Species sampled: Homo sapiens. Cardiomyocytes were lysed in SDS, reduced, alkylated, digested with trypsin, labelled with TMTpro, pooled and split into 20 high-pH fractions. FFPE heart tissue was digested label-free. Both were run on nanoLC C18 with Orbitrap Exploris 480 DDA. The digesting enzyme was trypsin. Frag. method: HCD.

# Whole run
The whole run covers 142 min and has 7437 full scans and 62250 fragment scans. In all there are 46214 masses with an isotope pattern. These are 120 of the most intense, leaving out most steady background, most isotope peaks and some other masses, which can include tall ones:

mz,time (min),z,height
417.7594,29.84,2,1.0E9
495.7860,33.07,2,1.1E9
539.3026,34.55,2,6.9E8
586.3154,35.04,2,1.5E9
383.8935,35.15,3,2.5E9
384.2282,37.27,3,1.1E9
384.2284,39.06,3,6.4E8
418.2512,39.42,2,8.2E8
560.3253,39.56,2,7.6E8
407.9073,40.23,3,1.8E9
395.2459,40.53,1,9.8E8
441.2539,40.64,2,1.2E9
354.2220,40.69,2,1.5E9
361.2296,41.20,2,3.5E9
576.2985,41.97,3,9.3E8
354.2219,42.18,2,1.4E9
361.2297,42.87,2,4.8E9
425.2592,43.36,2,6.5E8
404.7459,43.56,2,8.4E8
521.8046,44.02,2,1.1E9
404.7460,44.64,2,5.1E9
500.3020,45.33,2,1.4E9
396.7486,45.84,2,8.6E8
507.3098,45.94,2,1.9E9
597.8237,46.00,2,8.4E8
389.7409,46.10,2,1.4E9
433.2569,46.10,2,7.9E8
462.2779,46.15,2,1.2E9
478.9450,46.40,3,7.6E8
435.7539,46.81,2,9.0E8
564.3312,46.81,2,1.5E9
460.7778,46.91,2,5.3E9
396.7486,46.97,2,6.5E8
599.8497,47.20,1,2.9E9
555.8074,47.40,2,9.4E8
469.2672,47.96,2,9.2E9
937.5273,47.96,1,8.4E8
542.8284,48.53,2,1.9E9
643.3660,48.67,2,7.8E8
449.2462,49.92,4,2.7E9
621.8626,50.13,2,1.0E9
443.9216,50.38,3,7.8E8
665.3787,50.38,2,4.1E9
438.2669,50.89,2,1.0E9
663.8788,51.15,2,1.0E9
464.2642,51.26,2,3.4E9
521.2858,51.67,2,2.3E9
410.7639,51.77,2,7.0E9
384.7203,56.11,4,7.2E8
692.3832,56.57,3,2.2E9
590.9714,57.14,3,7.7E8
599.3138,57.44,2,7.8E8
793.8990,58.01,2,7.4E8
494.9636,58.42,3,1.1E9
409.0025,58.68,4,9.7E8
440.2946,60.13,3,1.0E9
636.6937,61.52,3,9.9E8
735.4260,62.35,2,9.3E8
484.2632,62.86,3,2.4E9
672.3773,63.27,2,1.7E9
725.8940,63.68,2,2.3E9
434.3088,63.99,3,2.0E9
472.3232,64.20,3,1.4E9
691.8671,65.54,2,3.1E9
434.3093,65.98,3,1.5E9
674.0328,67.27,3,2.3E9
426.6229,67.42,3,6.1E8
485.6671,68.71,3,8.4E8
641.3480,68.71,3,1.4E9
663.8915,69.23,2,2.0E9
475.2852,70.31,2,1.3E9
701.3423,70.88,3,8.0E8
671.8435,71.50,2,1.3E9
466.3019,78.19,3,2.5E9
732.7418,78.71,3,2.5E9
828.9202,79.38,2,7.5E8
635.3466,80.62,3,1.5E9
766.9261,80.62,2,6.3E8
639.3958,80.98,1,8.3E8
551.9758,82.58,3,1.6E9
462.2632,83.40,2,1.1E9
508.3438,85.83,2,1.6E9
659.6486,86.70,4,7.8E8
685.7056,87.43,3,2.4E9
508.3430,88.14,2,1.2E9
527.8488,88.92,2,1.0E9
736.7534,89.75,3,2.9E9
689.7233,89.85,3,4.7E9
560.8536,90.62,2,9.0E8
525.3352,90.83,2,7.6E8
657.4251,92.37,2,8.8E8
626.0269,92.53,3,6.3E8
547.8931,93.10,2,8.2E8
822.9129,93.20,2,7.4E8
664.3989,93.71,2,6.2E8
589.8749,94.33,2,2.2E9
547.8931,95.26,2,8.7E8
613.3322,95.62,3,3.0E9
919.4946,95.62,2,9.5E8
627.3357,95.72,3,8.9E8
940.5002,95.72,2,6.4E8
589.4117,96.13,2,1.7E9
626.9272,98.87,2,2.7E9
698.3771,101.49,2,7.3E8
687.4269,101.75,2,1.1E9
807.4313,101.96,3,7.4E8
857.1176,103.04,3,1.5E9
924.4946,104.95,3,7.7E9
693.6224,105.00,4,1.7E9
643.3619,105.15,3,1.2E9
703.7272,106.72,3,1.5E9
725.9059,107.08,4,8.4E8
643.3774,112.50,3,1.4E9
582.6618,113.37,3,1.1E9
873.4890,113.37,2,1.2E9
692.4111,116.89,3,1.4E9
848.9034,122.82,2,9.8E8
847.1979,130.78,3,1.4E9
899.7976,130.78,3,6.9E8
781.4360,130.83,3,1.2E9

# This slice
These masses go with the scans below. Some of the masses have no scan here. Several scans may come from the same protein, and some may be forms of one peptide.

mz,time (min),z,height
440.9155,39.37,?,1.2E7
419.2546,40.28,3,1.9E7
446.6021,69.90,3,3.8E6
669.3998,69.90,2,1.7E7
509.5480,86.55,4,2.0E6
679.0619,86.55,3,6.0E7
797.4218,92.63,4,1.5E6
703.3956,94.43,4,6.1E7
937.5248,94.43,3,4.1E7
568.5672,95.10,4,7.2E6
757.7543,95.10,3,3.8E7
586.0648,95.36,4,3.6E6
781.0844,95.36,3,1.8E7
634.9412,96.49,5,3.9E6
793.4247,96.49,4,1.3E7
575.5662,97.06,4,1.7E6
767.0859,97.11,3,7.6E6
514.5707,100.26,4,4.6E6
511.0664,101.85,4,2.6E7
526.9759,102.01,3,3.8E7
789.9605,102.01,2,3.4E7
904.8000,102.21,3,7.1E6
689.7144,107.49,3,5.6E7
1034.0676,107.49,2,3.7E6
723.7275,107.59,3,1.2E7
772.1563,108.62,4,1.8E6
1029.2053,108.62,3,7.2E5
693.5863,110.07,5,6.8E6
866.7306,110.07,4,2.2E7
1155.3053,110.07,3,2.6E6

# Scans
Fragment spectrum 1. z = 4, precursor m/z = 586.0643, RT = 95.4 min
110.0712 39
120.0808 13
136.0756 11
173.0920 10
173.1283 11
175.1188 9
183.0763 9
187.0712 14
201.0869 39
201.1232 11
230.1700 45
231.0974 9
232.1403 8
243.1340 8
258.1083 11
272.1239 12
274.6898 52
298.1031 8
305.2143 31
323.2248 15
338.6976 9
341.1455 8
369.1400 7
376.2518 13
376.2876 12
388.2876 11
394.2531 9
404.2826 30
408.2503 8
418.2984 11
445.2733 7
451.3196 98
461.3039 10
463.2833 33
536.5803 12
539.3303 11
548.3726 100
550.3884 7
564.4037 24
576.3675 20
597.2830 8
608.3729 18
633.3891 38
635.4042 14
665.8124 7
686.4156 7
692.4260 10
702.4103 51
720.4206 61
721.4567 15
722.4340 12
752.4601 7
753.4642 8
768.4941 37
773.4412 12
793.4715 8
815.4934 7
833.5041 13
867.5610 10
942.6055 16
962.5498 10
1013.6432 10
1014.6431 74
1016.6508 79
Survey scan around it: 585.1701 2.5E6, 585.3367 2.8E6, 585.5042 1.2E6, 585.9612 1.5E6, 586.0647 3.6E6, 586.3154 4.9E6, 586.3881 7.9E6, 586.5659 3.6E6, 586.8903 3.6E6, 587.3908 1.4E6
Plausible peptides:
  (tmtpro)-ASLGSLEGEAEAEASSPK(tmtpro), almost certain, 99%
Source protein: Neuroblast differentiation-associated protein AHNAK (AHNAK, Q09666)
Peak identities:
548.3726 → y2
451.3196 → y1
720.4206 → b5
274.6898 → y2++
702.4103 → b5-H2O
201.0869 → internal-EA
633.3891 → b4
463.2833 → b2
305.2143 → tag ion
576.3675 → b3
187.0712 → internal-EG
635.4042 → y3
833.5041 → b6
376.2518 → b1
722.4340 → y4
272.1239 → internal-AEA
201.1232 → internal-SL
173.1283 → internal-SL-CO
258.1083 → internal-GEA
692.4260 → a5
962.5498 → b7
173.0920 → internal-EA-CO
183.0763 → internal-EA-H2O
243.1340 → internal-LE
793.4715 → y5
445.2733 → b2-H2O
815.4934 → b6-H2O

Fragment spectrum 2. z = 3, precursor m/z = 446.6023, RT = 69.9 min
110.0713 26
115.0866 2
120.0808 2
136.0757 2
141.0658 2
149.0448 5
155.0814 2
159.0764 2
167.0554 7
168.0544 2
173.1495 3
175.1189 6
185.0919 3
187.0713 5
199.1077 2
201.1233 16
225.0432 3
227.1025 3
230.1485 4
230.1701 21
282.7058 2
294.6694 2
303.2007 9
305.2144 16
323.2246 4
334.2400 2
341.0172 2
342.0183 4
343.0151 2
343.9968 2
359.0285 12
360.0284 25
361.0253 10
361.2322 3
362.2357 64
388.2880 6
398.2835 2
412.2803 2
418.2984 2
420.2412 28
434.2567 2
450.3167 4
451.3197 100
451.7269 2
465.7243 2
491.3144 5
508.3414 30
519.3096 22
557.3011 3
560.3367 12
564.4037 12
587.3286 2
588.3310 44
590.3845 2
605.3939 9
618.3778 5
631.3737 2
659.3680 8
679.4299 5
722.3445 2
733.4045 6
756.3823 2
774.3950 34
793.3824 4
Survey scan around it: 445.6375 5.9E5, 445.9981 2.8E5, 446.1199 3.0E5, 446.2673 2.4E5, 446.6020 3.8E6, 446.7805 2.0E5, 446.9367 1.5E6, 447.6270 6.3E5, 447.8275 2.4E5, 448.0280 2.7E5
Plausible peptides:
  (tmtpro)-GPEADIK(tmtpro), almost certain, 98%
Source protein: Neuroblast differentiation-associated protein AHNAK (AHNAK, Q09666)
Peak identities:
451.3197 → y1
362.2357 → b1
588.3310 → b3
774.3950 → b5
305.2144 → tag ion
564.4037 → y2
560.3367 → a3
659.3680 → b4
187.0713 → internal-AD
679.4299 → y3
227.1025 → internal-PE
159.0764 → internal-AD-CO
334.2400 → a1
756.3823 → b5-H2O
631.3737 → a4
199.1077 → internal-PE-CO
282.7058 → y2++

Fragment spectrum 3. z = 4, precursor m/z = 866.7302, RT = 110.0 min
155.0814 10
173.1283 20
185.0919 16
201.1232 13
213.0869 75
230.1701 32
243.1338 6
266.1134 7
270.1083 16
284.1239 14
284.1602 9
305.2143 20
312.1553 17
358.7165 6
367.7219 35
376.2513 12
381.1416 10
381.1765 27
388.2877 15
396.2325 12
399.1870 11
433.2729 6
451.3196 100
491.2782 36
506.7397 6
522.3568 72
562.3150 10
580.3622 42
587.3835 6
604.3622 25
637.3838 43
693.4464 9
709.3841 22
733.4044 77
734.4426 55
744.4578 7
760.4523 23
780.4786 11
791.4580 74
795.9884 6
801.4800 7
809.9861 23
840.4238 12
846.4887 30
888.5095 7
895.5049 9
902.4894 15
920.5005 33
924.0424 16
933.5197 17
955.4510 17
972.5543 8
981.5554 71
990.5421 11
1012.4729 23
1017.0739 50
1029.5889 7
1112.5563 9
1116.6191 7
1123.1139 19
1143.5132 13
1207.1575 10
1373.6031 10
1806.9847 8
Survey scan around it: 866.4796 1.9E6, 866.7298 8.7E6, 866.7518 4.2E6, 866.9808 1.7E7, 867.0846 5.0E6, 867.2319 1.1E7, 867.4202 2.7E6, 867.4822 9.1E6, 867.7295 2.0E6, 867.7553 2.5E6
Plausible peptides:
  (tmtpro)-ADIEISGPK(tmtpro)VDIDAPDVSIEGPDAK(tmtpro), almost certain, 99%
Source protein: Neuroblast differentiation-associated protein AHNAK (AHNAK, Q09666)
Peak identities:
451.3196 → y1
733.4044 → b4
213.0869 → internal-PD
791.4580 → y5
522.3568 → y2
981.5554 → b13++
734.4426 → y4
1017.0739 → b14++
637.3838 → y3
491.2782 → b2
367.7219 → y4++
920.5005 → y6
846.4887 → b5
604.3622 → b3
809.9861 → b10++
760.4523 → b9++
305.2143 → tag ion
173.1283 → internal-IS-CO
1123.1139 → b16++
933.5197 → b6
312.1553 → internal-PDV
185.0919 → internal-PD-CO
270.1083 → internal-GPD
924.0424 → b12++
902.4894 → y6-H2O
284.1239 → internal-DAP
201.1232 → internal-IS
376.2513 → b1
396.2325 → y5++
399.1870 → internal-PDVS
990.5421 → b7
155.0814 → internal-GP
1207.1575 → b18-H2O++
972.5543 → b13-H2O++
801.4800 → b10-NH3++
744.4578 → internal-PK(tmtpro)VD
358.7165 → y4-H2O++
587.3835 → internal-GPK(tmtpro)
243.1338 → internal-IE
Looks chimeric with: (tmtpro)-QEFMDGMTELGC(cam)DSIEK(tmtpro), charge 3, m/z 866.75; its peaks: b2 562.3150, y2 580.3622, y3 693.4464, b3 709.3841, y4 780.4786, b4 840.4238, y5 895.5049, b5 955.4510, b6 1012.4729, y7 1112.5563, b7 1143.5132, b9 1373.6031

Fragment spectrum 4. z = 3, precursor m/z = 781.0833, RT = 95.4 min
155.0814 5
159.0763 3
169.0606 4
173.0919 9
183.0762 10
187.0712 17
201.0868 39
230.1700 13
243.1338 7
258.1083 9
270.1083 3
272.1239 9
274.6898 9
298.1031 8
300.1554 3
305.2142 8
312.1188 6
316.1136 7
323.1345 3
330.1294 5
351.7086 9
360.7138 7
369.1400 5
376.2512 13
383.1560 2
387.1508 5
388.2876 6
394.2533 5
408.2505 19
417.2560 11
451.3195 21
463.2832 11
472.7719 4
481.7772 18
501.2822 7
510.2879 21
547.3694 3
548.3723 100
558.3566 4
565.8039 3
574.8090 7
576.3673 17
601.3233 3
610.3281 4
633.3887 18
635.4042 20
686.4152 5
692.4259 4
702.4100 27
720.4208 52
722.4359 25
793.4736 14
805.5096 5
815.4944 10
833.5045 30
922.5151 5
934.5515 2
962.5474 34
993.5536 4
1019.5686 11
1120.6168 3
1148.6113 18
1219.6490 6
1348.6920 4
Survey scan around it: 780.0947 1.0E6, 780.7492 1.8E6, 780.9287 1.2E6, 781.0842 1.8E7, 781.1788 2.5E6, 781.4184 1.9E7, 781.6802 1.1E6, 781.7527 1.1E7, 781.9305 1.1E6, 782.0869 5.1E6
The same neutral mass as scan 1, in a different charge state and at about the same time. The peaks in common include that scan's b6, b7, y1, y2, y2++, y3, y4 and y5.
Plausible peptides:
  (tmtpro)-ASLGSLEGEAEAEASSPK(tmtpro), almost certain, 99%
Source protein: Neuroblast differentiation-associated protein AHNAK (AHNAK, Q09666)
Peak identities:
548.3723 → y2
720.4208 → b5
201.0868 → internal-EA
962.5474 → b7
833.5045 → b6
702.4100 → b5-H2O
722.4359 → y4
451.3195 → y1
635.4042 → y3
633.3887 → b4
1148.6113 → b9
576.3673 → b3
187.0712 → internal-EG
793.4736 → y5
376.2512 → b1
1019.5686 → b8
463.2832 → b2
815.4944 → b6-H2O
183.0762 → internal-EA-H2O
274.6898 → y2++
272.1239 → internal-AEA
173.0919 → internal-EA-CO
258.1083 → internal-GEA
305.2142 → tag ion
298.1031 → internal-EGE-H2O
243.1338 → internal-LE
316.1136 → internal-EGE
1219.6490 → b10
312.1188 → internal-EAE-H2O
330.1294 → internal-EAE
387.1508 → internal-EGEA
805.5096 → a6
922.5151 → y6
692.4259 → a5
558.3566 → b3-H2O
1348.6920 → b11
993.5536 → y7
169.0606 → internal-EG-H2O
159.0763 → internal-AS
300.1554 → internal-LEG
1120.6168 → a9
934.5515 → a7

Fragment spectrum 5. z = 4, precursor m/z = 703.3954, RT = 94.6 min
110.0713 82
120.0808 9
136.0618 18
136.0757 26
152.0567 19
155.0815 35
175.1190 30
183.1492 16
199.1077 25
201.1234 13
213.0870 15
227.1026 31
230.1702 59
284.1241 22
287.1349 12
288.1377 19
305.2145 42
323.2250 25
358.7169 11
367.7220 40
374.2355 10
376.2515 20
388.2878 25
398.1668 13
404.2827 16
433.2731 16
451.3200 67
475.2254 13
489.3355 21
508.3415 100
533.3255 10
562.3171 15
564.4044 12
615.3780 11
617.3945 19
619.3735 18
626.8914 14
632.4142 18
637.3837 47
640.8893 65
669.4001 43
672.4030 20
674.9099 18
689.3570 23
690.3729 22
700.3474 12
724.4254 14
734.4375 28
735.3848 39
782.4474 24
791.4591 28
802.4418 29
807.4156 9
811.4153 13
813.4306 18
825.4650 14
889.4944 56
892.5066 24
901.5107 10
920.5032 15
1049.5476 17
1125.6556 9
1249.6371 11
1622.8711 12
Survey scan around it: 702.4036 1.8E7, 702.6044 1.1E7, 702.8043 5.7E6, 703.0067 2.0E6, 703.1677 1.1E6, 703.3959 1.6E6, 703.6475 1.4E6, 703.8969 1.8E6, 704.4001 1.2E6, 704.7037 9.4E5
Plausible peptides:
  (tmtpro)-VESDLK(tmtpro)GPEVDIEGPEGK(tmtpro), almost certain, 99%
Source protein: Neuroblast differentiation-associated protein AHNAK (AHNAK, Q09666)
Peak identities:
508.3415 → y2
451.3200 → y1
640.8893 → b6++
889.4944 → b11++
637.3837 → y3
669.4001 → b7++
305.2145 → tag ion
367.7220 → y4++
735.3848 → b4
791.4591 → y5
734.4375 → y4
782.4474 → b9++
284.1241 → internal-GPE
619.3735 → y3-H2O
404.2827 → b1
920.5032 → y6
358.7169 → y4-H2O++
533.3255 → b2

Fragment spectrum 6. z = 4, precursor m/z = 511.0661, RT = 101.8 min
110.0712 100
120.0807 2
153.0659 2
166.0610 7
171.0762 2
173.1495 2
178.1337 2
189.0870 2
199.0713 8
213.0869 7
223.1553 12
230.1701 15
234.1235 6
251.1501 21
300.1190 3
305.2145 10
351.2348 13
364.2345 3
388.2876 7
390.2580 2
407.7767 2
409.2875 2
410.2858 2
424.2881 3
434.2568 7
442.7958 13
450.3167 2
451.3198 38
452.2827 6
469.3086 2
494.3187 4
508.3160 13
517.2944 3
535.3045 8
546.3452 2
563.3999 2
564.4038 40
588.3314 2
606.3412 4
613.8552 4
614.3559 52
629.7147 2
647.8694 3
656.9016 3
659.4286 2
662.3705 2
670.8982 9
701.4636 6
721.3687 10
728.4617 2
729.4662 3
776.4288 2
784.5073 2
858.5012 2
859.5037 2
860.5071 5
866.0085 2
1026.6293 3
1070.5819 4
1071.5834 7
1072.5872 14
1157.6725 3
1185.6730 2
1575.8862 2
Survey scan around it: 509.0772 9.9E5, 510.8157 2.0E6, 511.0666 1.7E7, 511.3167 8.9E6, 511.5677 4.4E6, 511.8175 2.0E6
Plausible peptides:
  (tmtpro)-FK(tmtpro)MPDLHLK(tmtpro), almost certain, 99%
Source protein: Neuroblast differentiation-associated protein AHNAK (AHNAK, Q09666)
Peak identities:
110.0712 → immonium H
614.3559 → b5++
564.4038 → y2
451.3198 → y1
251.1501 → internal-LH
508.3160 → b3++
351.2348 → y3++
442.7958 → b2++
223.1553 → internal-LH-CO
305.2145 → tag ion
670.8982 → b6++
213.0869 → internal-PD
701.4636 → y3
452.2827 → b1
364.2345 → internal-LHL
1026.6293 → y6
1157.6725 → y7
424.2881 → a1
120.0807 → immonium F
776.4288 → internal-K(tmtpro)MPD
407.7767 → y4++

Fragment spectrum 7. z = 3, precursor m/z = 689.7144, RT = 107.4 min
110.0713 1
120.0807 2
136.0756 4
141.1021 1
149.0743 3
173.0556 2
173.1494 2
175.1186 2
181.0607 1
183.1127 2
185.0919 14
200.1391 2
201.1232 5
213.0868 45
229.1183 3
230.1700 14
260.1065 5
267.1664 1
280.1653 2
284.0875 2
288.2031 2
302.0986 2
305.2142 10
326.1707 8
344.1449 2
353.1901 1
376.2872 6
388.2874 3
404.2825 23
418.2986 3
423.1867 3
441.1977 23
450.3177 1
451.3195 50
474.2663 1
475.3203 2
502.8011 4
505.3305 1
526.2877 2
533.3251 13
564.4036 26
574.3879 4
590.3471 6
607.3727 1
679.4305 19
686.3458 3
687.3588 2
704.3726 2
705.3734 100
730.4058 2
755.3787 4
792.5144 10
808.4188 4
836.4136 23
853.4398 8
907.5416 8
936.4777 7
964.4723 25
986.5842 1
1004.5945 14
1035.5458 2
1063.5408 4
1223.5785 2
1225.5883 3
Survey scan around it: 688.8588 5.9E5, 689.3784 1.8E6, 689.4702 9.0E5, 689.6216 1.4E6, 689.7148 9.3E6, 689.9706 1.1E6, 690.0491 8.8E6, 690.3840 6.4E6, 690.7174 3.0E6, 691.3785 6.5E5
Plausible peptides:
  (tmtpro)-VEGDMQVPDLDIK(tmtpro), almost certain, 99%
Source protein: Neuroblast differentiation-associated protein AHNAK (AHNAK, Q09666)
Peak identities:
705.3734 → b4
451.3195 → y1
213.0868 → internal-PD
564.4036 → y2
964.4723 → b6
441.1977 → internal-PDLD
404.2825 → b1
836.4136 → b5
679.4305 → y3
1004.5945 → y6
185.0919 → internal-PD-CO
533.3251 → b2
792.5144 → y4
305.2142 → tag ion
326.1707 → internal-PDL
907.5416 → y5
936.4777 → a6
376.2872 → a1
590.3471 → b3
201.1232 → internal-DL-CO
260.1065 → internal-MQ
1063.5408 → b7
808.4188 → a5
502.8011 → y6++
229.1183 → internal-DL
687.3588 → b4-H2O
173.0556 → internal-GD
344.1449 → internal-DLD
1035.5458 → a7
284.0875 → internal-EGD-H2O
302.0986 → internal-EGD
505.3305 → a2
986.5842 → y6-H2O

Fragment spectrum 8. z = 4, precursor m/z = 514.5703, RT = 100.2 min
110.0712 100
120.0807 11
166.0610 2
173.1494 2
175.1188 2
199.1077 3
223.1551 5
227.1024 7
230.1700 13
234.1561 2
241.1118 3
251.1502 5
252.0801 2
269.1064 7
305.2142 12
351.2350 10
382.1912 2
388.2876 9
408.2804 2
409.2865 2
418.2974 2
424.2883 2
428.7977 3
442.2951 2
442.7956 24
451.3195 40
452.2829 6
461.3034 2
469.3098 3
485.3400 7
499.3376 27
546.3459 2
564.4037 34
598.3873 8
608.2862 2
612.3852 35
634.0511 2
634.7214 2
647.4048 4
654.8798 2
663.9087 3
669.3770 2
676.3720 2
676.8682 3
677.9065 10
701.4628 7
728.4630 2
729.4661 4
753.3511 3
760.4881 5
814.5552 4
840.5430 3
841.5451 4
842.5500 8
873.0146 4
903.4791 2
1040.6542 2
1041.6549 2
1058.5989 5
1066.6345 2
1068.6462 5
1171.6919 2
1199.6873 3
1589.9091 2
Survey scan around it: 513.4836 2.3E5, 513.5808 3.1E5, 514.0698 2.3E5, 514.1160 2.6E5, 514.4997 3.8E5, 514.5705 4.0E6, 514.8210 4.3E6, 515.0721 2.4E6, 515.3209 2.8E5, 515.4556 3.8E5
Plausible peptides:
  (tmtpro)-FK(tmtpro)IPEMHLK(tmtpro), almost certain, 99%
Source protein: Neuroblast differentiation-associated protein AHNAK (AHNAK, Q09666)
Peak identities:
110.0712 → immonium H
451.3195 → y1
612.3852 → b5++
564.4037 → y2
499.3376 → b3++
442.7956 → b2++
305.2142 → tag ion
120.0807 → immonium F
351.2350 → y3++
677.9065 → b6++
701.4628 → y3
227.1024 → internal-PE
269.1064 → internal-MH
452.2829 → b1
1058.5989 → y6
223.1551 → internal-HL-CO
251.1502 → internal-HL
241.1118 → internal-MH-CO
199.1077 → internal-PE-CO
382.1912 → internal-MHL
1171.6919 → y7
424.2883 → a1
608.2862 → internal-PEMHL

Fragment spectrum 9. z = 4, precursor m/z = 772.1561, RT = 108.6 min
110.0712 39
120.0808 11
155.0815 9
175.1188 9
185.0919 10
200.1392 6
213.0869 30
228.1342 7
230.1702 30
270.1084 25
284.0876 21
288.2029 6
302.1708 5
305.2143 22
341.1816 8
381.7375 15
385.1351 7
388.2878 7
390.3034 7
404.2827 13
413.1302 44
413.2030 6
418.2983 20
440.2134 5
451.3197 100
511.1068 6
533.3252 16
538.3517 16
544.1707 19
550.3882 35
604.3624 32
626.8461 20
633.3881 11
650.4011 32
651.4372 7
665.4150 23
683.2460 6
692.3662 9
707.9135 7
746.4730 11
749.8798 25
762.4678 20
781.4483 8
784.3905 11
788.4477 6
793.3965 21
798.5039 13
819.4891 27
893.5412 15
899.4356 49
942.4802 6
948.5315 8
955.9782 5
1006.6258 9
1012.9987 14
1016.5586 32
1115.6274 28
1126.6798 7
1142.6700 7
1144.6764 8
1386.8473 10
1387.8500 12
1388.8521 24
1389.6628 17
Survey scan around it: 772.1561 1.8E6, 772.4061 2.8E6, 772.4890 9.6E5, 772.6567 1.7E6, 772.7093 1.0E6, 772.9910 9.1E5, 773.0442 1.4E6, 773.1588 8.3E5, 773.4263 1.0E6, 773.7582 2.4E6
Plausible peptides:
  (tmtpro)-VEAPSLDVHMDSPDINIEGPDVK(tmtpro), almost certain, 99%
Source protein: Neuroblast differentiation-associated protein AHNAK (AHNAK, Q09666)
Peak identities:
451.3197 → y1
899.4356 → b14++
110.0712 → immonium H
550.3882 → y2
604.3624 → b3
1016.5586 → b7
213.0869 → internal-PD
1115.6274 → b8
819.4891 → y5
749.8798 → b11++
270.1084 → internal-GPD
665.4150 → y3
305.2143 → tag ion
793.3965 → b12++
626.8461 → b9++
762.4678 → y4
533.3252 → b2
381.7375 → y4++
1012.9987 → b16++
404.2827 → b1
784.3905 → b12-H2O++
185.0919 → internal-PS
692.3662 → b10++
155.0815 → internal-GP
948.5315 → y6
228.1342 → internal-IN
413.2030 → internal-PSLD
200.1392 → internal-IN-CO
788.4477 → b5
440.2134 → internal-PDIN
955.9782 → b15++

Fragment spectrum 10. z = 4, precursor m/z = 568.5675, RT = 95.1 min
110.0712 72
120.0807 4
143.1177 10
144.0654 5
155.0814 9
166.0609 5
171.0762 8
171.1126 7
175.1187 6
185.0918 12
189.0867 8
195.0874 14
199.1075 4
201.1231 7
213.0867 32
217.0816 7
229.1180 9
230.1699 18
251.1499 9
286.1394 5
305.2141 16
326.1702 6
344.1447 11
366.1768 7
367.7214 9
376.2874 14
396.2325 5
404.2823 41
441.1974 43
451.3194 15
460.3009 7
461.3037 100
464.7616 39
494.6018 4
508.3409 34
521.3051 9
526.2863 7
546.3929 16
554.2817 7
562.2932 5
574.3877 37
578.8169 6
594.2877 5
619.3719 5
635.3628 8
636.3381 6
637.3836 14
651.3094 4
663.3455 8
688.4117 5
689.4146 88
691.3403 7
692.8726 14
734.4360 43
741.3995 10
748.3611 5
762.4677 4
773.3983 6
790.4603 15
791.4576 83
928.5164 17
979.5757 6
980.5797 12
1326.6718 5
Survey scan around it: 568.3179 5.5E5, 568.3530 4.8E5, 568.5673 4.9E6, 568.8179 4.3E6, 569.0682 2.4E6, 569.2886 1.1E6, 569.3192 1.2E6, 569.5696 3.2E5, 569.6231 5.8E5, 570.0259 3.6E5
Plausible peptides:
  (tmtpro)-VGIDTPDIDIHGPEGK(tmtpro), almost certain, 99%
Source protein: Neuroblast differentiation-associated protein AHNAK (AHNAK, Q09666)
Peak identities:
461.3037 → b2
689.4146 → b4
791.4576 → y5
110.0712 → immonium H
441.1974 → internal-PDID
734.4360 → y4
404.2823 → b1
464.7616 → y6++
574.3877 → b3
508.3409 → y2
213.0867 → internal-PD
928.5164 → y6
305.2141 → tag ion
546.3929 → a3
451.3194 → y1
790.4603 → b5
692.8726 → y10++
376.2874 → a1
637.3836 → y3
195.0874 → internal-HG
185.0918 → internal-PD-CO
344.1447 → internal-DID
741.3995 → y11++
143.1177 → internal-GI-CO
251.1499 → internal-IH
155.0814 → internal-GP
229.1180 → internal-ID
521.3051 → y7++
367.7214 → y4++
635.3628 → y9++
189.0867 → internal-DT-CO
554.2817 → internal-PDIDI
691.3403 → internal-PDIDIH
171.1126 → internal-GI
366.1768 → internal-DIH
217.0816 → internal-DT
201.1231 → internal-ID-CO
326.1702 → internal-PDI
578.8169 → y8++
396.2325 → y5++
619.3719 → y3-H2O
286.1394 → internal-GID
199.1075 → internal-TP
494.6018 → y11+++
762.4677 → a5

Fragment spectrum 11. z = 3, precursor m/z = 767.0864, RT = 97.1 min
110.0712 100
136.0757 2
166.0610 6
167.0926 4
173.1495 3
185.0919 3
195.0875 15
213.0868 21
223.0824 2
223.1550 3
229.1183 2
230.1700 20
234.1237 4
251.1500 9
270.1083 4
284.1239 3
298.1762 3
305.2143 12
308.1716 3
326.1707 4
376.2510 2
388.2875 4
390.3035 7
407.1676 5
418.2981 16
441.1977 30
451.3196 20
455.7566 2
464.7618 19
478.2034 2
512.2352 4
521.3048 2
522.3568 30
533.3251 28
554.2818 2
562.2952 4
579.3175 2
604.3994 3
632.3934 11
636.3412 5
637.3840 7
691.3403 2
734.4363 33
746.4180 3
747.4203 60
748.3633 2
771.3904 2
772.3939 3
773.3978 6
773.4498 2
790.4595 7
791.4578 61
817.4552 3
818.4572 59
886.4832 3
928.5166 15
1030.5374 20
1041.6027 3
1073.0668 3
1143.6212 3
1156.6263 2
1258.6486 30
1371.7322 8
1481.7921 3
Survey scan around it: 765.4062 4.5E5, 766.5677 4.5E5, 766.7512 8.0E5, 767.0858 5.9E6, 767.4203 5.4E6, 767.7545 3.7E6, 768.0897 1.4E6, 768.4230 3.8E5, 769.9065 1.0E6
Plausible peptides:
  (tmtpro)-IDVDAPDIDIHGPDAK(tmtpro), almost certain, 99%
Source protein: Neuroblast differentiation-associated protein AHNAK (AHNAK, Q09666)
Peak identities:
110.0712 → immonium H
791.4578 → y5
747.4203 → b4
818.4572 → b5
734.4363 → y4
1258.6486 → b9
522.3568 → y2
441.1977 → internal-PDID
533.3251 → b2
213.0868 → internal-PD
1030.5374 → b7
451.3196 → y1
464.7618 → y6++
418.2981 → b1
195.0875 → internal-HG
928.5166 → y6
305.2143 → tag ion
632.3934 → b3
251.1500 → internal-IH
1371.7322 → b10
637.3840 → y3
390.3035 → a1
790.4595 → a5
407.1676 → internal-HGPD
326.1707 → internal-PDI
167.0926 → internal-HG-CO
270.1083 → internal-GPD
223.1550 → internal-IH-CO
284.1239 → internal-DAP
1481.7921 → y11
308.1716 → internal-IHG
1143.6212 → b8
185.0919 → internal-PD-CO
604.3994 → a3
1041.6027 → y7
455.7566 → y6-H2O++
773.4498 → y5-H2O
521.3048 → y7++
1156.6263 → y8
554.2818 → internal-PDIDI
691.3403 → internal-PDIDIH
229.1183 → internal-DI

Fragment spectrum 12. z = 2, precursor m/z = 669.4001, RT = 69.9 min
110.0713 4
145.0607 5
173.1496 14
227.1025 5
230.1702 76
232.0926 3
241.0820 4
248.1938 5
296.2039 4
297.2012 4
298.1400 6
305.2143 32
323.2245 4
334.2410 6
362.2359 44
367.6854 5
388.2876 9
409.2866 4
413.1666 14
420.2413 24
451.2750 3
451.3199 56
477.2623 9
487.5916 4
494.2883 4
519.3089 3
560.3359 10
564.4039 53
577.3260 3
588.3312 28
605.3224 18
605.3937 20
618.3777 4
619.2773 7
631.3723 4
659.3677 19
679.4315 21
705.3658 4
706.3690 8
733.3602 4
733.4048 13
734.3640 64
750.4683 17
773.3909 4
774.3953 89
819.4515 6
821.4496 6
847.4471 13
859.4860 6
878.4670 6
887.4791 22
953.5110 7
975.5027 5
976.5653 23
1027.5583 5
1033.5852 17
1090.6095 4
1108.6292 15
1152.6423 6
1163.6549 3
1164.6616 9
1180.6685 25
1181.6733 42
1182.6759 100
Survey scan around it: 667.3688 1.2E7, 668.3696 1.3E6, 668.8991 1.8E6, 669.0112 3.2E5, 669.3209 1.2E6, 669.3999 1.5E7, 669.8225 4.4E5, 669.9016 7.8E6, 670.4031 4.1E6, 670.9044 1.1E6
Same neutral mass as scan 2, in a different charge state and at about the same time. Shared peaks include scan 2's b1, b3, b4, b5, y1, y2 and y3.
Plausible peptides:
  (tmtpro)-GPEADIK(tmtpro), highly likely, 95%
Source protein: Neuroblast differentiation-associated protein AHNAK (AHNAK, Q09666)
Peak identities:
774.3953 → b5
451.3199 → y1
564.4039 → y2
362.2359 → b1
305.2143 → tag ion
588.3312 → b3
976.5653 → y6
887.4791 → b6
679.4315 → y3
659.3677 → b4
750.4683 → y4
413.1666 → internal-PEAD
560.3359 → a3
859.4860 → a6
334.2410 → a1
298.1400 → internal-PEA
631.3723 → a4

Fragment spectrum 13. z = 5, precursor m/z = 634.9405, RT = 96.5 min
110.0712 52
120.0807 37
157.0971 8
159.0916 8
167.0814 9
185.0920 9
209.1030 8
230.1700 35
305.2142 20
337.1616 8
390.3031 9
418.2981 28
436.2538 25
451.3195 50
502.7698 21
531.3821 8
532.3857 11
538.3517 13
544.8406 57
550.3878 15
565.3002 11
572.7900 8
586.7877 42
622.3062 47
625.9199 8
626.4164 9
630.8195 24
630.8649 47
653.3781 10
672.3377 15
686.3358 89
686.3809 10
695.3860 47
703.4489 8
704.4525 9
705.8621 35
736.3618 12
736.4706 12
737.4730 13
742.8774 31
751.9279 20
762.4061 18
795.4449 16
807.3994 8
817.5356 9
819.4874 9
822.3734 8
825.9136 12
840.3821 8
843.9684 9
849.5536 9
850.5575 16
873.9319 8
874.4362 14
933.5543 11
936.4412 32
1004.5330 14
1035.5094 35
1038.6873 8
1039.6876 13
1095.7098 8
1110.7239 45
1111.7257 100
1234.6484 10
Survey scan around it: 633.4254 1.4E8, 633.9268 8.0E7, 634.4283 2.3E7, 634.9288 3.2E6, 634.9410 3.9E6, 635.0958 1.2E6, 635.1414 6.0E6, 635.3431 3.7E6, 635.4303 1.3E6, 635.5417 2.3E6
Plausible peptides:
  (tmtpro)-MEGGGAEVHAQLPSLEGDLRGPDVK(tmtpro), almost certain, 99%
Source protein: Neuroblast differentiation-associated protein AHNAK (AHNAK, Q09666)
Peak identities:
686.3358 → b11++
544.8406 → y7++
110.0712 → immonium H
451.3195 → y1
622.3062 → b10++
695.3860 → y10++
630.8649 → y9++
586.7877 → b9++
1035.5094 → b8
936.4412 → b7
742.8774 → b12++
436.2538 → b1
751.9279 → y11++
305.2142 → tag ion
795.4449 → y12++
550.3878 → y2
874.4362 → b23+++
736.3618 → b5
825.9136 → b14-H2O++
565.3002 → b2
686.3809 → y10-H2O++
185.0920 → internal-PS
843.9684 → y13++
819.4874 → y5
167.0814 → internal-PS-H2O
337.1616 → internal-HAQ
157.0971 → internal-PS-CO
807.3994 → b6
209.1030 → internal-HA

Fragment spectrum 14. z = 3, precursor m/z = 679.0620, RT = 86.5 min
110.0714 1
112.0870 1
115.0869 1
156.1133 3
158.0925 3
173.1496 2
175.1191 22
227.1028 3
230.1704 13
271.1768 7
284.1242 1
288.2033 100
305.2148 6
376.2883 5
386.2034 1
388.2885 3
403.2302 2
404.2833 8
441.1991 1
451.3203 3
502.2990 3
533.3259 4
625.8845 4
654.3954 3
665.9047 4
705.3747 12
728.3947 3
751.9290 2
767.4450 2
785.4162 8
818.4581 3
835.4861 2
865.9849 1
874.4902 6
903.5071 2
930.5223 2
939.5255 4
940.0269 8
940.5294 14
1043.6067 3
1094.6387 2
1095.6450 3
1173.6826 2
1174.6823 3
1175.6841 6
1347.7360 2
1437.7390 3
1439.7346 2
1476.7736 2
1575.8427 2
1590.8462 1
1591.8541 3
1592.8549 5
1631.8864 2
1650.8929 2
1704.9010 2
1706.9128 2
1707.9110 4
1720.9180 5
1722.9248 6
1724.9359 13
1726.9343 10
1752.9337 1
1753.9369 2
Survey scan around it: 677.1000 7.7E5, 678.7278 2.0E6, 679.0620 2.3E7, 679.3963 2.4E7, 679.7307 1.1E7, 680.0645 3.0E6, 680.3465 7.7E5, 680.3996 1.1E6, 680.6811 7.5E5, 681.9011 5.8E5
Plausible peptides:
  (tmtpro)-VEGDLK(tmtpro)GPEVDIR, almost certain, 99%
Source protein: Neuroblast differentiation-associated protein AHNAK (AHNAK, Q09666)
Peak identities:
288.2033 → y2
175.1191 → y1
705.3747 → b4
404.2833 → b1
785.4162 → y7
271.1768 → y2-NH3
874.4902 → b11++
305.2148 → tag ion
376.2883 → a1
625.8845 → b6++
533.3259 → b2
665.9047 → y9++
654.3954 → b7++
502.2990 → y4
818.4581 → b5
158.0925 → y1-NH3
728.3947 → y6
227.1028 → internal-PE
751.9290 → y11++
403.2302 → y3
767.4450 → b9++
1631.8864 → y12
441.1991 → internal-PEVD
284.1242 → internal-GPE
865.9849 → b11-NH3++
386.2034 → y3-NH3
112.0870 → immonium R-NH3

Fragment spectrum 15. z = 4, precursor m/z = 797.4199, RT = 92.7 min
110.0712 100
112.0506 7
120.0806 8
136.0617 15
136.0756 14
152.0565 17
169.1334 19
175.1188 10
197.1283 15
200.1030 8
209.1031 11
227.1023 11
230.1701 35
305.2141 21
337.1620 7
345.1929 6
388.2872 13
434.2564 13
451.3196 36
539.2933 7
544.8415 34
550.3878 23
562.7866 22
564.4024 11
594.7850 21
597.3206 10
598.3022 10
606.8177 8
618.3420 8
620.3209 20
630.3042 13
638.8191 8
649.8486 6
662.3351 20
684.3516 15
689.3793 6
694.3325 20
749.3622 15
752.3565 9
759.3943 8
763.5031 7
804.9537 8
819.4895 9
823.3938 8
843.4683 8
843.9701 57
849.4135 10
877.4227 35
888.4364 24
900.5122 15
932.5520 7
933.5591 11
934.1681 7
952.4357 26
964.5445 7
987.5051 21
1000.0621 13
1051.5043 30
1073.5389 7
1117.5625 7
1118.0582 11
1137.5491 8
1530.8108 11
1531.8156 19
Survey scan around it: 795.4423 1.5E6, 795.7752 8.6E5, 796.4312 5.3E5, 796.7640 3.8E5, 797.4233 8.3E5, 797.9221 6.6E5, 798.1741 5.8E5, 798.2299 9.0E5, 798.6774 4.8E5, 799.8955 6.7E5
Against scan 13, this peptide measures about 15.98 Da heavier. Recurring here: that scan's y1, y2, y5, y7++ and y13++. Moved by the same mass, divided by the ion's charge: scan 13's b5 to 752.3565, b6 to 823.3938, b7 to 952.4357, b8 to 1051.5043, b9++ to 594.7850.
Plausible peptides:
  (tmtpro)-M(ox)EGGGAEVHAQLPSLEGDLRGPDVK(tmtpro), almost certain, 99%
Source protein: Neuroblast differentiation-associated protein AHNAK (AHNAK, Q09666)
Peak identities:
110.0712 → immonium H
843.9701 → y13++
451.3196 → y1
544.8415 → y7++
1051.5043 → b8
952.4357 → b7
888.4364 → b7-CH4SO
550.3878 → y2
305.2141 → tag ion
594.7850 → b9++
987.5051 → b8-CH4SO
694.3325 → b11++
900.5122 → y14++
1000.0621 → y16++
630.3042 → b10++
209.1031 → internal-HA
752.3565 → b5
819.4895 → y5
759.3943 → b6-CH4SO
823.3938 → b6
200.1030 → internal-AQ
337.1620 → internal-HAQ
964.5445 → y15++

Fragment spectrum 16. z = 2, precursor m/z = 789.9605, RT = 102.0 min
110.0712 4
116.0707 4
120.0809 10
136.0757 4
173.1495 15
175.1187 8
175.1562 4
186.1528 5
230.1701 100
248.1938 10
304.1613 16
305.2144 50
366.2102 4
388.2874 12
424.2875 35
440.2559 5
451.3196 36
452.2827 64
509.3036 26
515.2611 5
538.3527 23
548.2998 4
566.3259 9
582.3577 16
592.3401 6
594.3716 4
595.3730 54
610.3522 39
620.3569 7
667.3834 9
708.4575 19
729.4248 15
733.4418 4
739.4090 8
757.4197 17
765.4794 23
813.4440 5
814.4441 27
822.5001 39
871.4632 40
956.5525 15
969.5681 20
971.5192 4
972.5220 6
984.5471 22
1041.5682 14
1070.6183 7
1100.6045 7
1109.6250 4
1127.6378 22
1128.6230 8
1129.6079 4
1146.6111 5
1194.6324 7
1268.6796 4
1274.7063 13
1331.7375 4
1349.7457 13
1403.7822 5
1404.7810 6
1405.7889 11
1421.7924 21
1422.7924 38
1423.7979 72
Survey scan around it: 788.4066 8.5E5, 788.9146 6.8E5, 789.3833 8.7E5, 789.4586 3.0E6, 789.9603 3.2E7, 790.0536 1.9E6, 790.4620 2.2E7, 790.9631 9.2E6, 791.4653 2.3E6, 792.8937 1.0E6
Plausible peptides:
  (tmtpro)-FGTFGGLGSK(tmtpro), almost certain, 99%
Source protein: Neuroblast differentiation-associated protein AHNAK (AHNAK, Q09666)
Peak identities:
452.2827 → b1
595.3730 → y3
305.2144 → tag ion
871.4632 → b6
822.5001 → y6
610.3522 → b3
451.3196 → y1
424.2875 → a1
814.4441 → b5
509.3036 → b2
765.4794 → y5
538.3527 → y2
984.5471 → b7
1127.6378 → y9
969.5681 → y7
708.4575 → y4
757.4197 → b4
582.3577 → a3
729.4248 → a4
956.5525 → a7
1041.5682 → b8
120.0809 → immonium F
739.4090 → b4-H2O
1070.6183 → y8
592.3401 → b3-H2O
1109.6250 → y9-H2O

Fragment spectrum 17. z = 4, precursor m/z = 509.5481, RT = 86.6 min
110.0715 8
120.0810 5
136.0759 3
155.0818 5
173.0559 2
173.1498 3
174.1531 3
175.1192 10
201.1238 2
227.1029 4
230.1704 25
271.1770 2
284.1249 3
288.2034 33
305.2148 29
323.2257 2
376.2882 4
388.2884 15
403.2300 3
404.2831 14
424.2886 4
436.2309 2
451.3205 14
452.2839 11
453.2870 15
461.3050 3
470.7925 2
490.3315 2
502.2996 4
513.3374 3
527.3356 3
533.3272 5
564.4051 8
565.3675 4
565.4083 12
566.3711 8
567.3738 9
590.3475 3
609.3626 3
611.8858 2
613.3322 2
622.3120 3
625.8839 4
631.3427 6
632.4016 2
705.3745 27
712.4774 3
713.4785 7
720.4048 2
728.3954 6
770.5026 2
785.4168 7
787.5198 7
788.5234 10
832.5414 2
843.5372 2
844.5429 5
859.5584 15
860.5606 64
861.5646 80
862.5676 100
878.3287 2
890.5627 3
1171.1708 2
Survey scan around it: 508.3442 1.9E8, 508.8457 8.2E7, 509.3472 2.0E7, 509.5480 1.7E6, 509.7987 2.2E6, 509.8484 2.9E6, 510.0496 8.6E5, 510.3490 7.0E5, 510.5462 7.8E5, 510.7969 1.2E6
Same neutral mass as scan 14, in a different charge state and at about the same time. The peaks in common include that scan's b4, b6++, y1, y2, y3, y4, y6 and y7.
Plausible peptides:
  (tmtpro)-VEGDLK(tmtpro)GPEVDIR, almost certain, 99%
Source protein: Neuroblast differentiation-associated protein AHNAK (AHNAK, Q09666)
Peak identities:
288.2034 → y2
305.2148 → tag ion
705.3745 → b4
404.2831 → b1
175.1192 → y1
785.4168 → y7
728.3954 → y6
631.3427 → y5
533.3272 → b2
502.2996 → y4
376.2882 → a1
625.8839 → b6++
403.2300 → y3
284.1249 → internal-GPE
609.3626 → y8++
590.3475 → b3
271.1770 → y2-NH3
613.3322 → y5-H2O

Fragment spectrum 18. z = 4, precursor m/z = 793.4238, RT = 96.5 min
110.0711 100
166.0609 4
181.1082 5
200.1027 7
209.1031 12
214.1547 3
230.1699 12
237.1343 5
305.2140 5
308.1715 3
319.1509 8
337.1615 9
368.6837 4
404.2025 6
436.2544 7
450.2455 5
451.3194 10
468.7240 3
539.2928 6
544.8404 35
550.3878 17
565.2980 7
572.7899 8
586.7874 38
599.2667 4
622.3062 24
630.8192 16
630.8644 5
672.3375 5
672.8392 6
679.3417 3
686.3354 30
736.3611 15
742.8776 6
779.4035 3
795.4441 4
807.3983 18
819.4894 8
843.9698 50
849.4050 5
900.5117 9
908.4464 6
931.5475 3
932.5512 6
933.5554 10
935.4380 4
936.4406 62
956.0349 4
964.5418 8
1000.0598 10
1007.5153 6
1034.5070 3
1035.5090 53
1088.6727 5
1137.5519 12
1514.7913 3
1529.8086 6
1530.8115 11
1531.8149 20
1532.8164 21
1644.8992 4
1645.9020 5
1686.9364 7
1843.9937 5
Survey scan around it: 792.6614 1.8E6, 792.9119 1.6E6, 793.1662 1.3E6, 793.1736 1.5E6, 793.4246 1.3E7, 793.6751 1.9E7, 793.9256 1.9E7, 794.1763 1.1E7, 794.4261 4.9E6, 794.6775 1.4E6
Same neutral mass as scan 13, at another charge and at about the same time. Recurring here: scan 13's b12++, y1, y2, y5, y7++, y9++, y12++ and y13++.
Plausible peptides:
  (tmtpro)-MEGGGAEVHAQLPSLEGDLRGPDVK(tmtpro), almost certain, 99%
Source protein: Neuroblast differentiation-associated protein AHNAK (AHNAK, Q09666)
Peak identities:
110.0711 → immonium H
936.4406 → b7
1035.5090 → b8
843.9698 → y13++
586.7874 → b9++
544.8404 → y7++
686.3354 → b11++
622.3062 → b10++
807.3983 → b6
550.3878 → y2
736.3611 → b5
209.1031 → internal-HA
1000.0598 → y16++
451.3194 → y1
337.1615 → internal-HAQ
900.5117 → y14++
819.4894 → y5
964.5418 → y15++
1686.9364 → y13
436.2544 → b1
565.2980 → b2
200.1027 → internal-AQ
1007.5153 → a8
908.4464 → a7
742.8776 → b12++
305.2140 → tag ion
630.8644 → y9++
450.2455 → internal-HAQL
237.1343 → internal-VH
181.1082 → internal-HA-CO
1088.6727 → y7
956.0349 → y15-NH3++
599.2667 → internal-PSLEGD
795.4441 → y12++
308.1715 → internal-VHA
679.3417 → b4
779.4035 → a6

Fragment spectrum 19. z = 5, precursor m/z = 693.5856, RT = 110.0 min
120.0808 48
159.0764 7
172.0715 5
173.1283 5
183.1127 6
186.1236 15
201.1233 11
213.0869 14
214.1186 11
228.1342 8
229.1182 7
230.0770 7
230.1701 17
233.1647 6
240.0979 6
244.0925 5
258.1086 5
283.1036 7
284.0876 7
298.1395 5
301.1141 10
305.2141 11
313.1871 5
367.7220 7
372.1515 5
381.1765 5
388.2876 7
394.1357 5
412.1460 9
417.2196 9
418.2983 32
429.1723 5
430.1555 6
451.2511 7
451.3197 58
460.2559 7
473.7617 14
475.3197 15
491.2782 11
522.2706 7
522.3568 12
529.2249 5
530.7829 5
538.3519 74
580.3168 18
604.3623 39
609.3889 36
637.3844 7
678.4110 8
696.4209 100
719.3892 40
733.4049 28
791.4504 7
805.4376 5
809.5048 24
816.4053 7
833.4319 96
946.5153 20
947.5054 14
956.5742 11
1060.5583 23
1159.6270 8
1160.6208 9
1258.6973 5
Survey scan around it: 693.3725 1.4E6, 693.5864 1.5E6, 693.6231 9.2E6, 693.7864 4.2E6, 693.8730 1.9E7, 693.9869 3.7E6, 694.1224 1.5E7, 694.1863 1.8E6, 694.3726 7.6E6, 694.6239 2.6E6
Same neutral mass as scan 3, in a different charge state and at about the same time. Recurring here: scan 3's b2, b3, b4, y1, y2, y3, y4++ and y5.
Plausible peptides:
  (tmtpro)-ADIEISGPK(tmtpro)VDIDAPDVSIEGPDAK(tmtpro), highly likely, 85%
Source protein: Neuroblast differentiation-associated protein AHNAK (AHNAK, Q09666)
Peak identities:
451.3197 → y1
604.3623 → b3
733.4049 → b4
522.3568 → y2
305.2141 → tag ion
491.2782 → b2
637.3844 → y3
367.7220 → y4++
791.4504 → y5
Looks chimeric with: (tmtpro)-LGEDNINVVEGNEQFISASK(tmtpro), charge 4, m/z 693.62; its peaks: b2 475.3197, y2 538.3519, y3 609.3889, y4 696.4209, b4 719.3892, y5 809.5048, b5 833.4319, b6 946.5153, y6 956.5742, b7 1060.5583, b8 1159.6270, b9 1258.6973

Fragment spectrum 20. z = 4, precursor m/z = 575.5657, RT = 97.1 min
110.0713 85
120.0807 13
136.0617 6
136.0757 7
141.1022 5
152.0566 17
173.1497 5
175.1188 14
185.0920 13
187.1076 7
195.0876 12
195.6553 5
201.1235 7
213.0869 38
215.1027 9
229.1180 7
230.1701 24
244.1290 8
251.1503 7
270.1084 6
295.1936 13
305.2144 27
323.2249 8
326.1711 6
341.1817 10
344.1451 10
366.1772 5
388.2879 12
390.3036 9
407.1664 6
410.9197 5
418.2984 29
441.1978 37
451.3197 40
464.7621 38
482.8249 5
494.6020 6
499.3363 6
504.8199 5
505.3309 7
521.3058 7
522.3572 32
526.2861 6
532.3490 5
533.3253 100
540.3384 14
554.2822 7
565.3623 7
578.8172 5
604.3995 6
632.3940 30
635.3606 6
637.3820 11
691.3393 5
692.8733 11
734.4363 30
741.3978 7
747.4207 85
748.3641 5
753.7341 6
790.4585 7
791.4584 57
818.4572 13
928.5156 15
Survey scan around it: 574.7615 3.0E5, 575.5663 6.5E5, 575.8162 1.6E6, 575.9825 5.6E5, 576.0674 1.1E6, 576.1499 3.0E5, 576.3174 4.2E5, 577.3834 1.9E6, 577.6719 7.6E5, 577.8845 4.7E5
Same neutral mass as scan 11, in a different charge state and at about the same time. The peaks in common include scan 11's y1, y2, y3, y4, y5, y6, y6++ and y7++.
Plausible peptides:
  (tmtpro)-IDVDAPDIDIHGPDAK(tmtpro), almost certain, 99%
Source protein: Neuroblast differentiation-associated protein AHNAK (AHNAK, Q09666)
Peak identities:
533.3253 → b2
110.0713 → immonium H
747.4207 → b4
791.4584 → y5
451.3197 → y1
464.7621 → y6++
213.0869 → internal-PD
441.1978 → internal-PDID
522.3572 → y2
734.4363 → y4
632.3940 → b3
418.2984 → b1
305.2144 → tag ion
928.5156 → y6
185.0920 → internal-PD-CO
818.4572 → b5
195.0876 → internal-HG
637.3820 → y3
692.8733 → y10++
344.1451 → internal-DID
215.1027 → internal-DV
390.3036 → a1
741.3978 → y11++
505.3309 → a2
251.1503 → internal-IH
229.1180 → internal-DI
521.3058 → y7++
554.2822 → internal-PDIDI
790.4585 → a5
187.1076 → internal-DV-CO
201.1235 → internal-DI-CO
326.1711 → internal-PDI
635.3606 → y9++
407.1664 → internal-HGPD
270.1084 → internal-GPD
604.3995 → a3
494.6020 → y11+++
366.1772 → internal-DIH
578.8172 → y8++
691.3393 → internal-PDIDIH

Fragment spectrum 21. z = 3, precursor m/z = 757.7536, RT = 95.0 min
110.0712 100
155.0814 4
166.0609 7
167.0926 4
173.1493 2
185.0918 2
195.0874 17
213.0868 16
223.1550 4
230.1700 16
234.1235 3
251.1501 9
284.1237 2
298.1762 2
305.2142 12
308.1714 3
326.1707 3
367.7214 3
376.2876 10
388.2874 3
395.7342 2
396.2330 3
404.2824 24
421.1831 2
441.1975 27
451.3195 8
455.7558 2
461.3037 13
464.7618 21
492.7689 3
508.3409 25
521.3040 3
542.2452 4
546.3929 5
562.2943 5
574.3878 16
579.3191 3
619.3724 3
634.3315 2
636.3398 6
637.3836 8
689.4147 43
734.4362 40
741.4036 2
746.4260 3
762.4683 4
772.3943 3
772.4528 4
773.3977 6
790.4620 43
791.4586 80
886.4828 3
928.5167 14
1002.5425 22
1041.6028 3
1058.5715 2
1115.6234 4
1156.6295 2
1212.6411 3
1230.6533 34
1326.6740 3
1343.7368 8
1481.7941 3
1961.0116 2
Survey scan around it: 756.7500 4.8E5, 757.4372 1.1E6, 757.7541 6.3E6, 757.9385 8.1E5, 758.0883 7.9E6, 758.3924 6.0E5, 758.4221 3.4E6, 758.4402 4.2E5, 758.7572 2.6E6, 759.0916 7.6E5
The same neutral mass as scan 10, at another charge and at about the same time. The peaks in common include that scan's y4, y4++, y5, y5++, y6, y6++, y7++ and y11++.
Plausible peptides:
  (tmtpro)-VGIDTPDIDIHGPEGK(tmtpro), almost certain, 99%
Source protein: Neuroblast differentiation-associated protein AHNAK (AHNAK, Q09666)
Peak identities:
110.0712 → immonium H
791.4586 → y5
689.4147 → b4
790.4620 → b5
734.4362 → y4
1230.6533 → b9
441.1975 → internal-PDID
508.3409 → y2
404.2824 → b1
1002.5425 → b7
464.7618 → y6++
195.0874 → internal-HG
213.0868 → internal-PD
574.3878 → b3
928.5167 → y6
461.3037 → b2
305.2142 → tag ion
376.2876 → a1
251.1501 → internal-IH
637.3836 → y3
1343.7368 → b10
451.3195 → y1
546.3929 → a3
167.0926 → internal-HG-CO
155.0814 → internal-GP
762.4683 → a5
1115.6234 → b8
772.4528 → b5-H2O
223.1550 → internal-IH-CO
326.1707 → internal-PDI
308.1714 → internal-IHG
367.7214 → y4++
619.3724 → y3-H2O
521.3040 → y7++
1481.7941 → y11
1041.6028 → y7
1212.6411 → b9-H2O
396.2330 → y5++
455.7558 → y6-H2O++
421.1831 → internal-HGPE
185.0918 → internal-PD-CO
741.4036 → y11++
284.1237 → internal-GPE
1156.6295 → y8

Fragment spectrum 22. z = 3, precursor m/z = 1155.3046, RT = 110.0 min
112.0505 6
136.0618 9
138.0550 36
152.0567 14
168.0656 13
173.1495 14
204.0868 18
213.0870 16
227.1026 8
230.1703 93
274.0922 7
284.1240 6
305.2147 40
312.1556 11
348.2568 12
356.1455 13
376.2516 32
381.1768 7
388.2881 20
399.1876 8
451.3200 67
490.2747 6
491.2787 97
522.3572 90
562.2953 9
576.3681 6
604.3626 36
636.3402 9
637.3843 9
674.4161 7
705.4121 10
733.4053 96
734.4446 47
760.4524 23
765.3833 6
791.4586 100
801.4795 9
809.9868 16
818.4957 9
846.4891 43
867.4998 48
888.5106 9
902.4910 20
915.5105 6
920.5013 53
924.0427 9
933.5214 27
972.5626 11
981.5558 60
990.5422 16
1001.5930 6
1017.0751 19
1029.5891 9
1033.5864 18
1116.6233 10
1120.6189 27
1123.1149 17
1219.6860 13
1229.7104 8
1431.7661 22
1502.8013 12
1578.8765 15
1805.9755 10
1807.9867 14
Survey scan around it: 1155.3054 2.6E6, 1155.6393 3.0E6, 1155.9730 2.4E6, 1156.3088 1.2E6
The same neutral mass as scan 3, in a different charge state and at about the same time. The peaks in common include that scan's b13++, b14++, b16++, y1, y2, y3, y5 and y6.
Plausible peptides:
  (tmtpro)-ADIEISGPK(tmtpro)VDIDAPDVSIEGPDAK(tmtpro), almost certain, 99%
Source protein: Neuroblast differentiation-associated protein AHNAK (AHNAK, Q09666)
Peak identities:
791.4586 → y5
491.2787 → b2
733.4053 → b4
522.3572 → y2
451.3200 → y1
981.5558 → b13++
920.5013 → y6
867.4998 → b11++
846.4891 → b5
305.2147 → tag ion
604.3626 → b3
376.2516 → b1
933.5214 → b6
1120.6189 → y8
760.4524 → b9++
1431.7661 → y11
902.4910 → y6-H2O
1017.0751 → b14++
1033.5864 → y7
1123.1149 → b16++
213.0870 → internal-PD
809.9868 → b10++
990.5422 → b7
1219.6860 → y9
1502.8013 → y12
348.2568 → a1
312.1556 → internal-PDV
972.5626 → internal-PK(tmtpro)VDID
705.4121 → a4
637.3843 → y3
818.4957 → a5
801.4795 → b10-NH3++
924.0427 → b12++
399.1876 → internal-PDVS
674.4161 → internal-SGPK(tmtpro)
915.5105 → b6-H2O
576.3681 → a3
284.1240 → internal-DAP

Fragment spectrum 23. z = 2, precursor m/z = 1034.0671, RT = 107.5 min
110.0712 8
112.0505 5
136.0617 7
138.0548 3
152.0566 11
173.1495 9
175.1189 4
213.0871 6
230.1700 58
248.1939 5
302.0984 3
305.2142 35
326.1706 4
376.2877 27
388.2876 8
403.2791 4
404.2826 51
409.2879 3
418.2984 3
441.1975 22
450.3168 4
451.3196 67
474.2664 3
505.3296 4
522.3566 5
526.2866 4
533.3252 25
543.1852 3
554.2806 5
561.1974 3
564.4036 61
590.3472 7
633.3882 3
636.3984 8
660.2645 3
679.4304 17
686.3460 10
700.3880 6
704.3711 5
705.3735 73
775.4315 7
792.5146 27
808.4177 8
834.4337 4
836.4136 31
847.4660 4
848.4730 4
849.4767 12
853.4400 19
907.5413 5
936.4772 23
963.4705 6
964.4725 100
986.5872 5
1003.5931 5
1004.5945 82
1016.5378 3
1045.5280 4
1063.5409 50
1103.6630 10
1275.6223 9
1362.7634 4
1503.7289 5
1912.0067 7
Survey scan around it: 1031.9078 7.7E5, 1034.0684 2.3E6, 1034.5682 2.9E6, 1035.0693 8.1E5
Same neutral mass as scan 7, at another charge and at about the same time. Shared peaks include scan 7's b6, b7, y1, y2, y3, y4, y5 and y6.
Plausible peptides:
  (tmtpro)-VEGDMQVPDLDIK(tmtpro), almost certain, 99%
Source protein: Neuroblast differentiation-associated protein AHNAK (AHNAK, Q09666)
Peak identities:
964.4725 → b6
1004.5945 → y6
705.3735 → b4
451.3196 → y1
564.4036 → y2
404.2826 → b1
1063.5409 → b7
305.2142 → tag ion
836.4136 → b5
792.5146 → y4
376.2877 → a1
533.3252 → b2
936.4772 → a6
441.1975 → internal-PDLD
679.4304 → y3
1103.6630 → y7
1275.6223 → b9
808.4177 → a5
590.3472 → b3
213.0871 → internal-PD
986.5872 → y6-H2O
907.5413 → y5
1503.7289 → b11
554.2806 → internal-PDLDI
505.3296 → a2
1362.7634 → y9
326.1706 → internal-PDL
1045.5280 → b7-H2O
302.0984 → internal-EGD

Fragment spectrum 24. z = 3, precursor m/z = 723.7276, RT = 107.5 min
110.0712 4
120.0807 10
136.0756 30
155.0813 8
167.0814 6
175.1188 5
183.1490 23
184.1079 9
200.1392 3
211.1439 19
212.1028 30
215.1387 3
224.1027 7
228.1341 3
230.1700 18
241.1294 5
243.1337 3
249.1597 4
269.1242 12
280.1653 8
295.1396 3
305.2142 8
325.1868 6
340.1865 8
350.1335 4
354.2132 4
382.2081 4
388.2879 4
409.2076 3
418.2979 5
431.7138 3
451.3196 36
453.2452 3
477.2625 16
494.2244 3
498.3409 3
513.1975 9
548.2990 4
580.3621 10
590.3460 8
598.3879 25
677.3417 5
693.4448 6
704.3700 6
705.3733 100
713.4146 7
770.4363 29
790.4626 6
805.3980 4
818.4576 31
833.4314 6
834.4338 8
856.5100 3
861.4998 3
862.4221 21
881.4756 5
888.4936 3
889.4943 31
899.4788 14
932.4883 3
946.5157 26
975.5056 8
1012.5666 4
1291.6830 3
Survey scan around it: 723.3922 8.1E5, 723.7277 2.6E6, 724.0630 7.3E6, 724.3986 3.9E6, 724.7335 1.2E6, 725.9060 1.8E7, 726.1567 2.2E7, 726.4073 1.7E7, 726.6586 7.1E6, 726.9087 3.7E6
Plausible peptides:
  (tmtpro)-GDLDIAGPNLEGDFK(tmtpro), almost certain, 99%
Source protein: Neuroblast differentiation-associated protein AHNAK (AHNAK, Q09666)
Peak identities:
705.3733 → b4
451.3196 → y1
889.4943 → b6
818.4576 → b5
212.1028 → internal-PN
770.4363 → y4
946.5157 → b7
598.3879 → y2
477.2625 → b2
899.4788 → y5
269.1242 → internal-GPN
120.0807 → immonium F
184.1079 → internal-PN-CO
305.2142 → tag ion
155.0813 → internal-GP
590.3460 → b3
713.4146 → y3
325.1868 → internal-PNL
790.4626 → a5
881.4756 → y5-H2O
382.2081 → internal-GPNL
1012.5666 → y6
200.1392 → internal-NL-CO
215.1387 → internal-LE-CO
861.4998 → a6
228.1341 → internal-NL
243.1337 → internal-LE

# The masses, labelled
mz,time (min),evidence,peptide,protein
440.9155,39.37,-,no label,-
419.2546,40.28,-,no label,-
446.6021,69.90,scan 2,(tmtpro)-GPEADIK(tmtpro),AHNAK
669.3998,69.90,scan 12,(tmtpro)-GPEADIK(tmtpro),AHNAK
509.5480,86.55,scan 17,(tmtpro)-VEGDLK(tmtpro)GPEVDIR,AHNAK
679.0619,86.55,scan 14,(tmtpro)-VEGDLK(tmtpro)GPEVDIR,AHNAK
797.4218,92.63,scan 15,(tmtpro)-M(ox)EGGGAEVHAQLPSLEGDLRGPDVK(tmtpro),AHNAK
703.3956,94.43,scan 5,(tmtpro)-VESDLK(tmtpro)GPEVDIEGPEGK(tmtpro),AHNAK
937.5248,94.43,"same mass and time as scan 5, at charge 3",(tmtpro)-VESDLK(tmtpro)GPEVDIEGPEGK(tmtpro),AHNAK
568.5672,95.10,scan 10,(tmtpro)-VGIDTPDIDIHGPEGK(tmtpro),AHNAK
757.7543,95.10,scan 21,(tmtpro)-VGIDTPDIDIHGPEGK(tmtpro),AHNAK
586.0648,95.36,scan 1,(tmtpro)-ASLGSLEGEAEAEASSPK(tmtpro),AHNAK
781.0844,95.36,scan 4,(tmtpro)-ASLGSLEGEAEAEASSPK(tmtpro),AHNAK
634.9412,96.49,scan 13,(tmtpro)-MEGGGAEVHAQLPSLEGDLRGPDVK(tmtpro),AHNAK
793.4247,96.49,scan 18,(tmtpro)-MEGGGAEVHAQLPSLEGDLRGPDVK(tmtpro),AHNAK
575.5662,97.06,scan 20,(tmtpro)-IDVDAPDIDIHGPDAK(tmtpro),AHNAK
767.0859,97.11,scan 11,(tmtpro)-IDVDAPDIDIHGPDAK(tmtpro),AHNAK
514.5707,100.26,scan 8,(tmtpro)-FK(tmtpro)IPEMHLK(tmtpro),AHNAK
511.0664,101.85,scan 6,(tmtpro)-FK(tmtpro)MPDLHLK(tmtpro),AHNAK
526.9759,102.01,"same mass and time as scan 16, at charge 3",(tmtpro)-FGTFGGLGSK(tmtpro),AHNAK
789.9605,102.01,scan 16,(tmtpro)-FGTFGGLGSK(tmtpro),AHNAK
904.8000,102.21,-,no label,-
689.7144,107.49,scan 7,(tmtpro)-VEGDMQVPDLDIK(tmtpro),AHNAK
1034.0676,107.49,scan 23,(tmtpro)-VEGDMQVPDLDIK(tmtpro),AHNAK
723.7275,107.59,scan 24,(tmtpro)-GDLDIAGPNLEGDFK(tmtpro),AHNAK
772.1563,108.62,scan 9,(tmtpro)-VEAPSLDVHMDSPDINIEGPDVK(tmtpro),AHNAK
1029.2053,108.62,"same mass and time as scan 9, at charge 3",(tmtpro)-VEAPSLDVHMDSPDINIEGPDVK(tmtpro),AHNAK
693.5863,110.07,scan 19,(tmtpro)-ADIEISGPK(tmtpro)VDIDAPDVSIEGPDAK(tmtpro),AHNAK
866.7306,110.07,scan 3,(tmtpro)-ADIEISGPK(tmtpro)VDIDAPDVSIEGPDAK(tmtpro),AHNAK
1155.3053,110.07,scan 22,(tmtpro)-ADIEISGPK(tmtpro)VDIDAPDVSIEGPDAK(tmtpro),AHNAK

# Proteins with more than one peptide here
- Scans 1, 2, 3, 4, 5, 6, 7, 8, 9, 10, 11, 12, 13, 14, 15, 16, 17, 18, 19, 20, 21, 22, 23 and 24: 14 peptides of Neuroblast differentiation-associated protein AHNAK (AHNAK, Q09666). These scans cover residues 2988-3000, 3260-3275, 3431-3445, 3733-3741, 3898-3910, 4117-4125, 4343-4367, 4484-4501, 4560-4575, 4752-4758, 4949-4971, 5248-5272, 5748-5765 and 5822-5831 of its 5890 residues.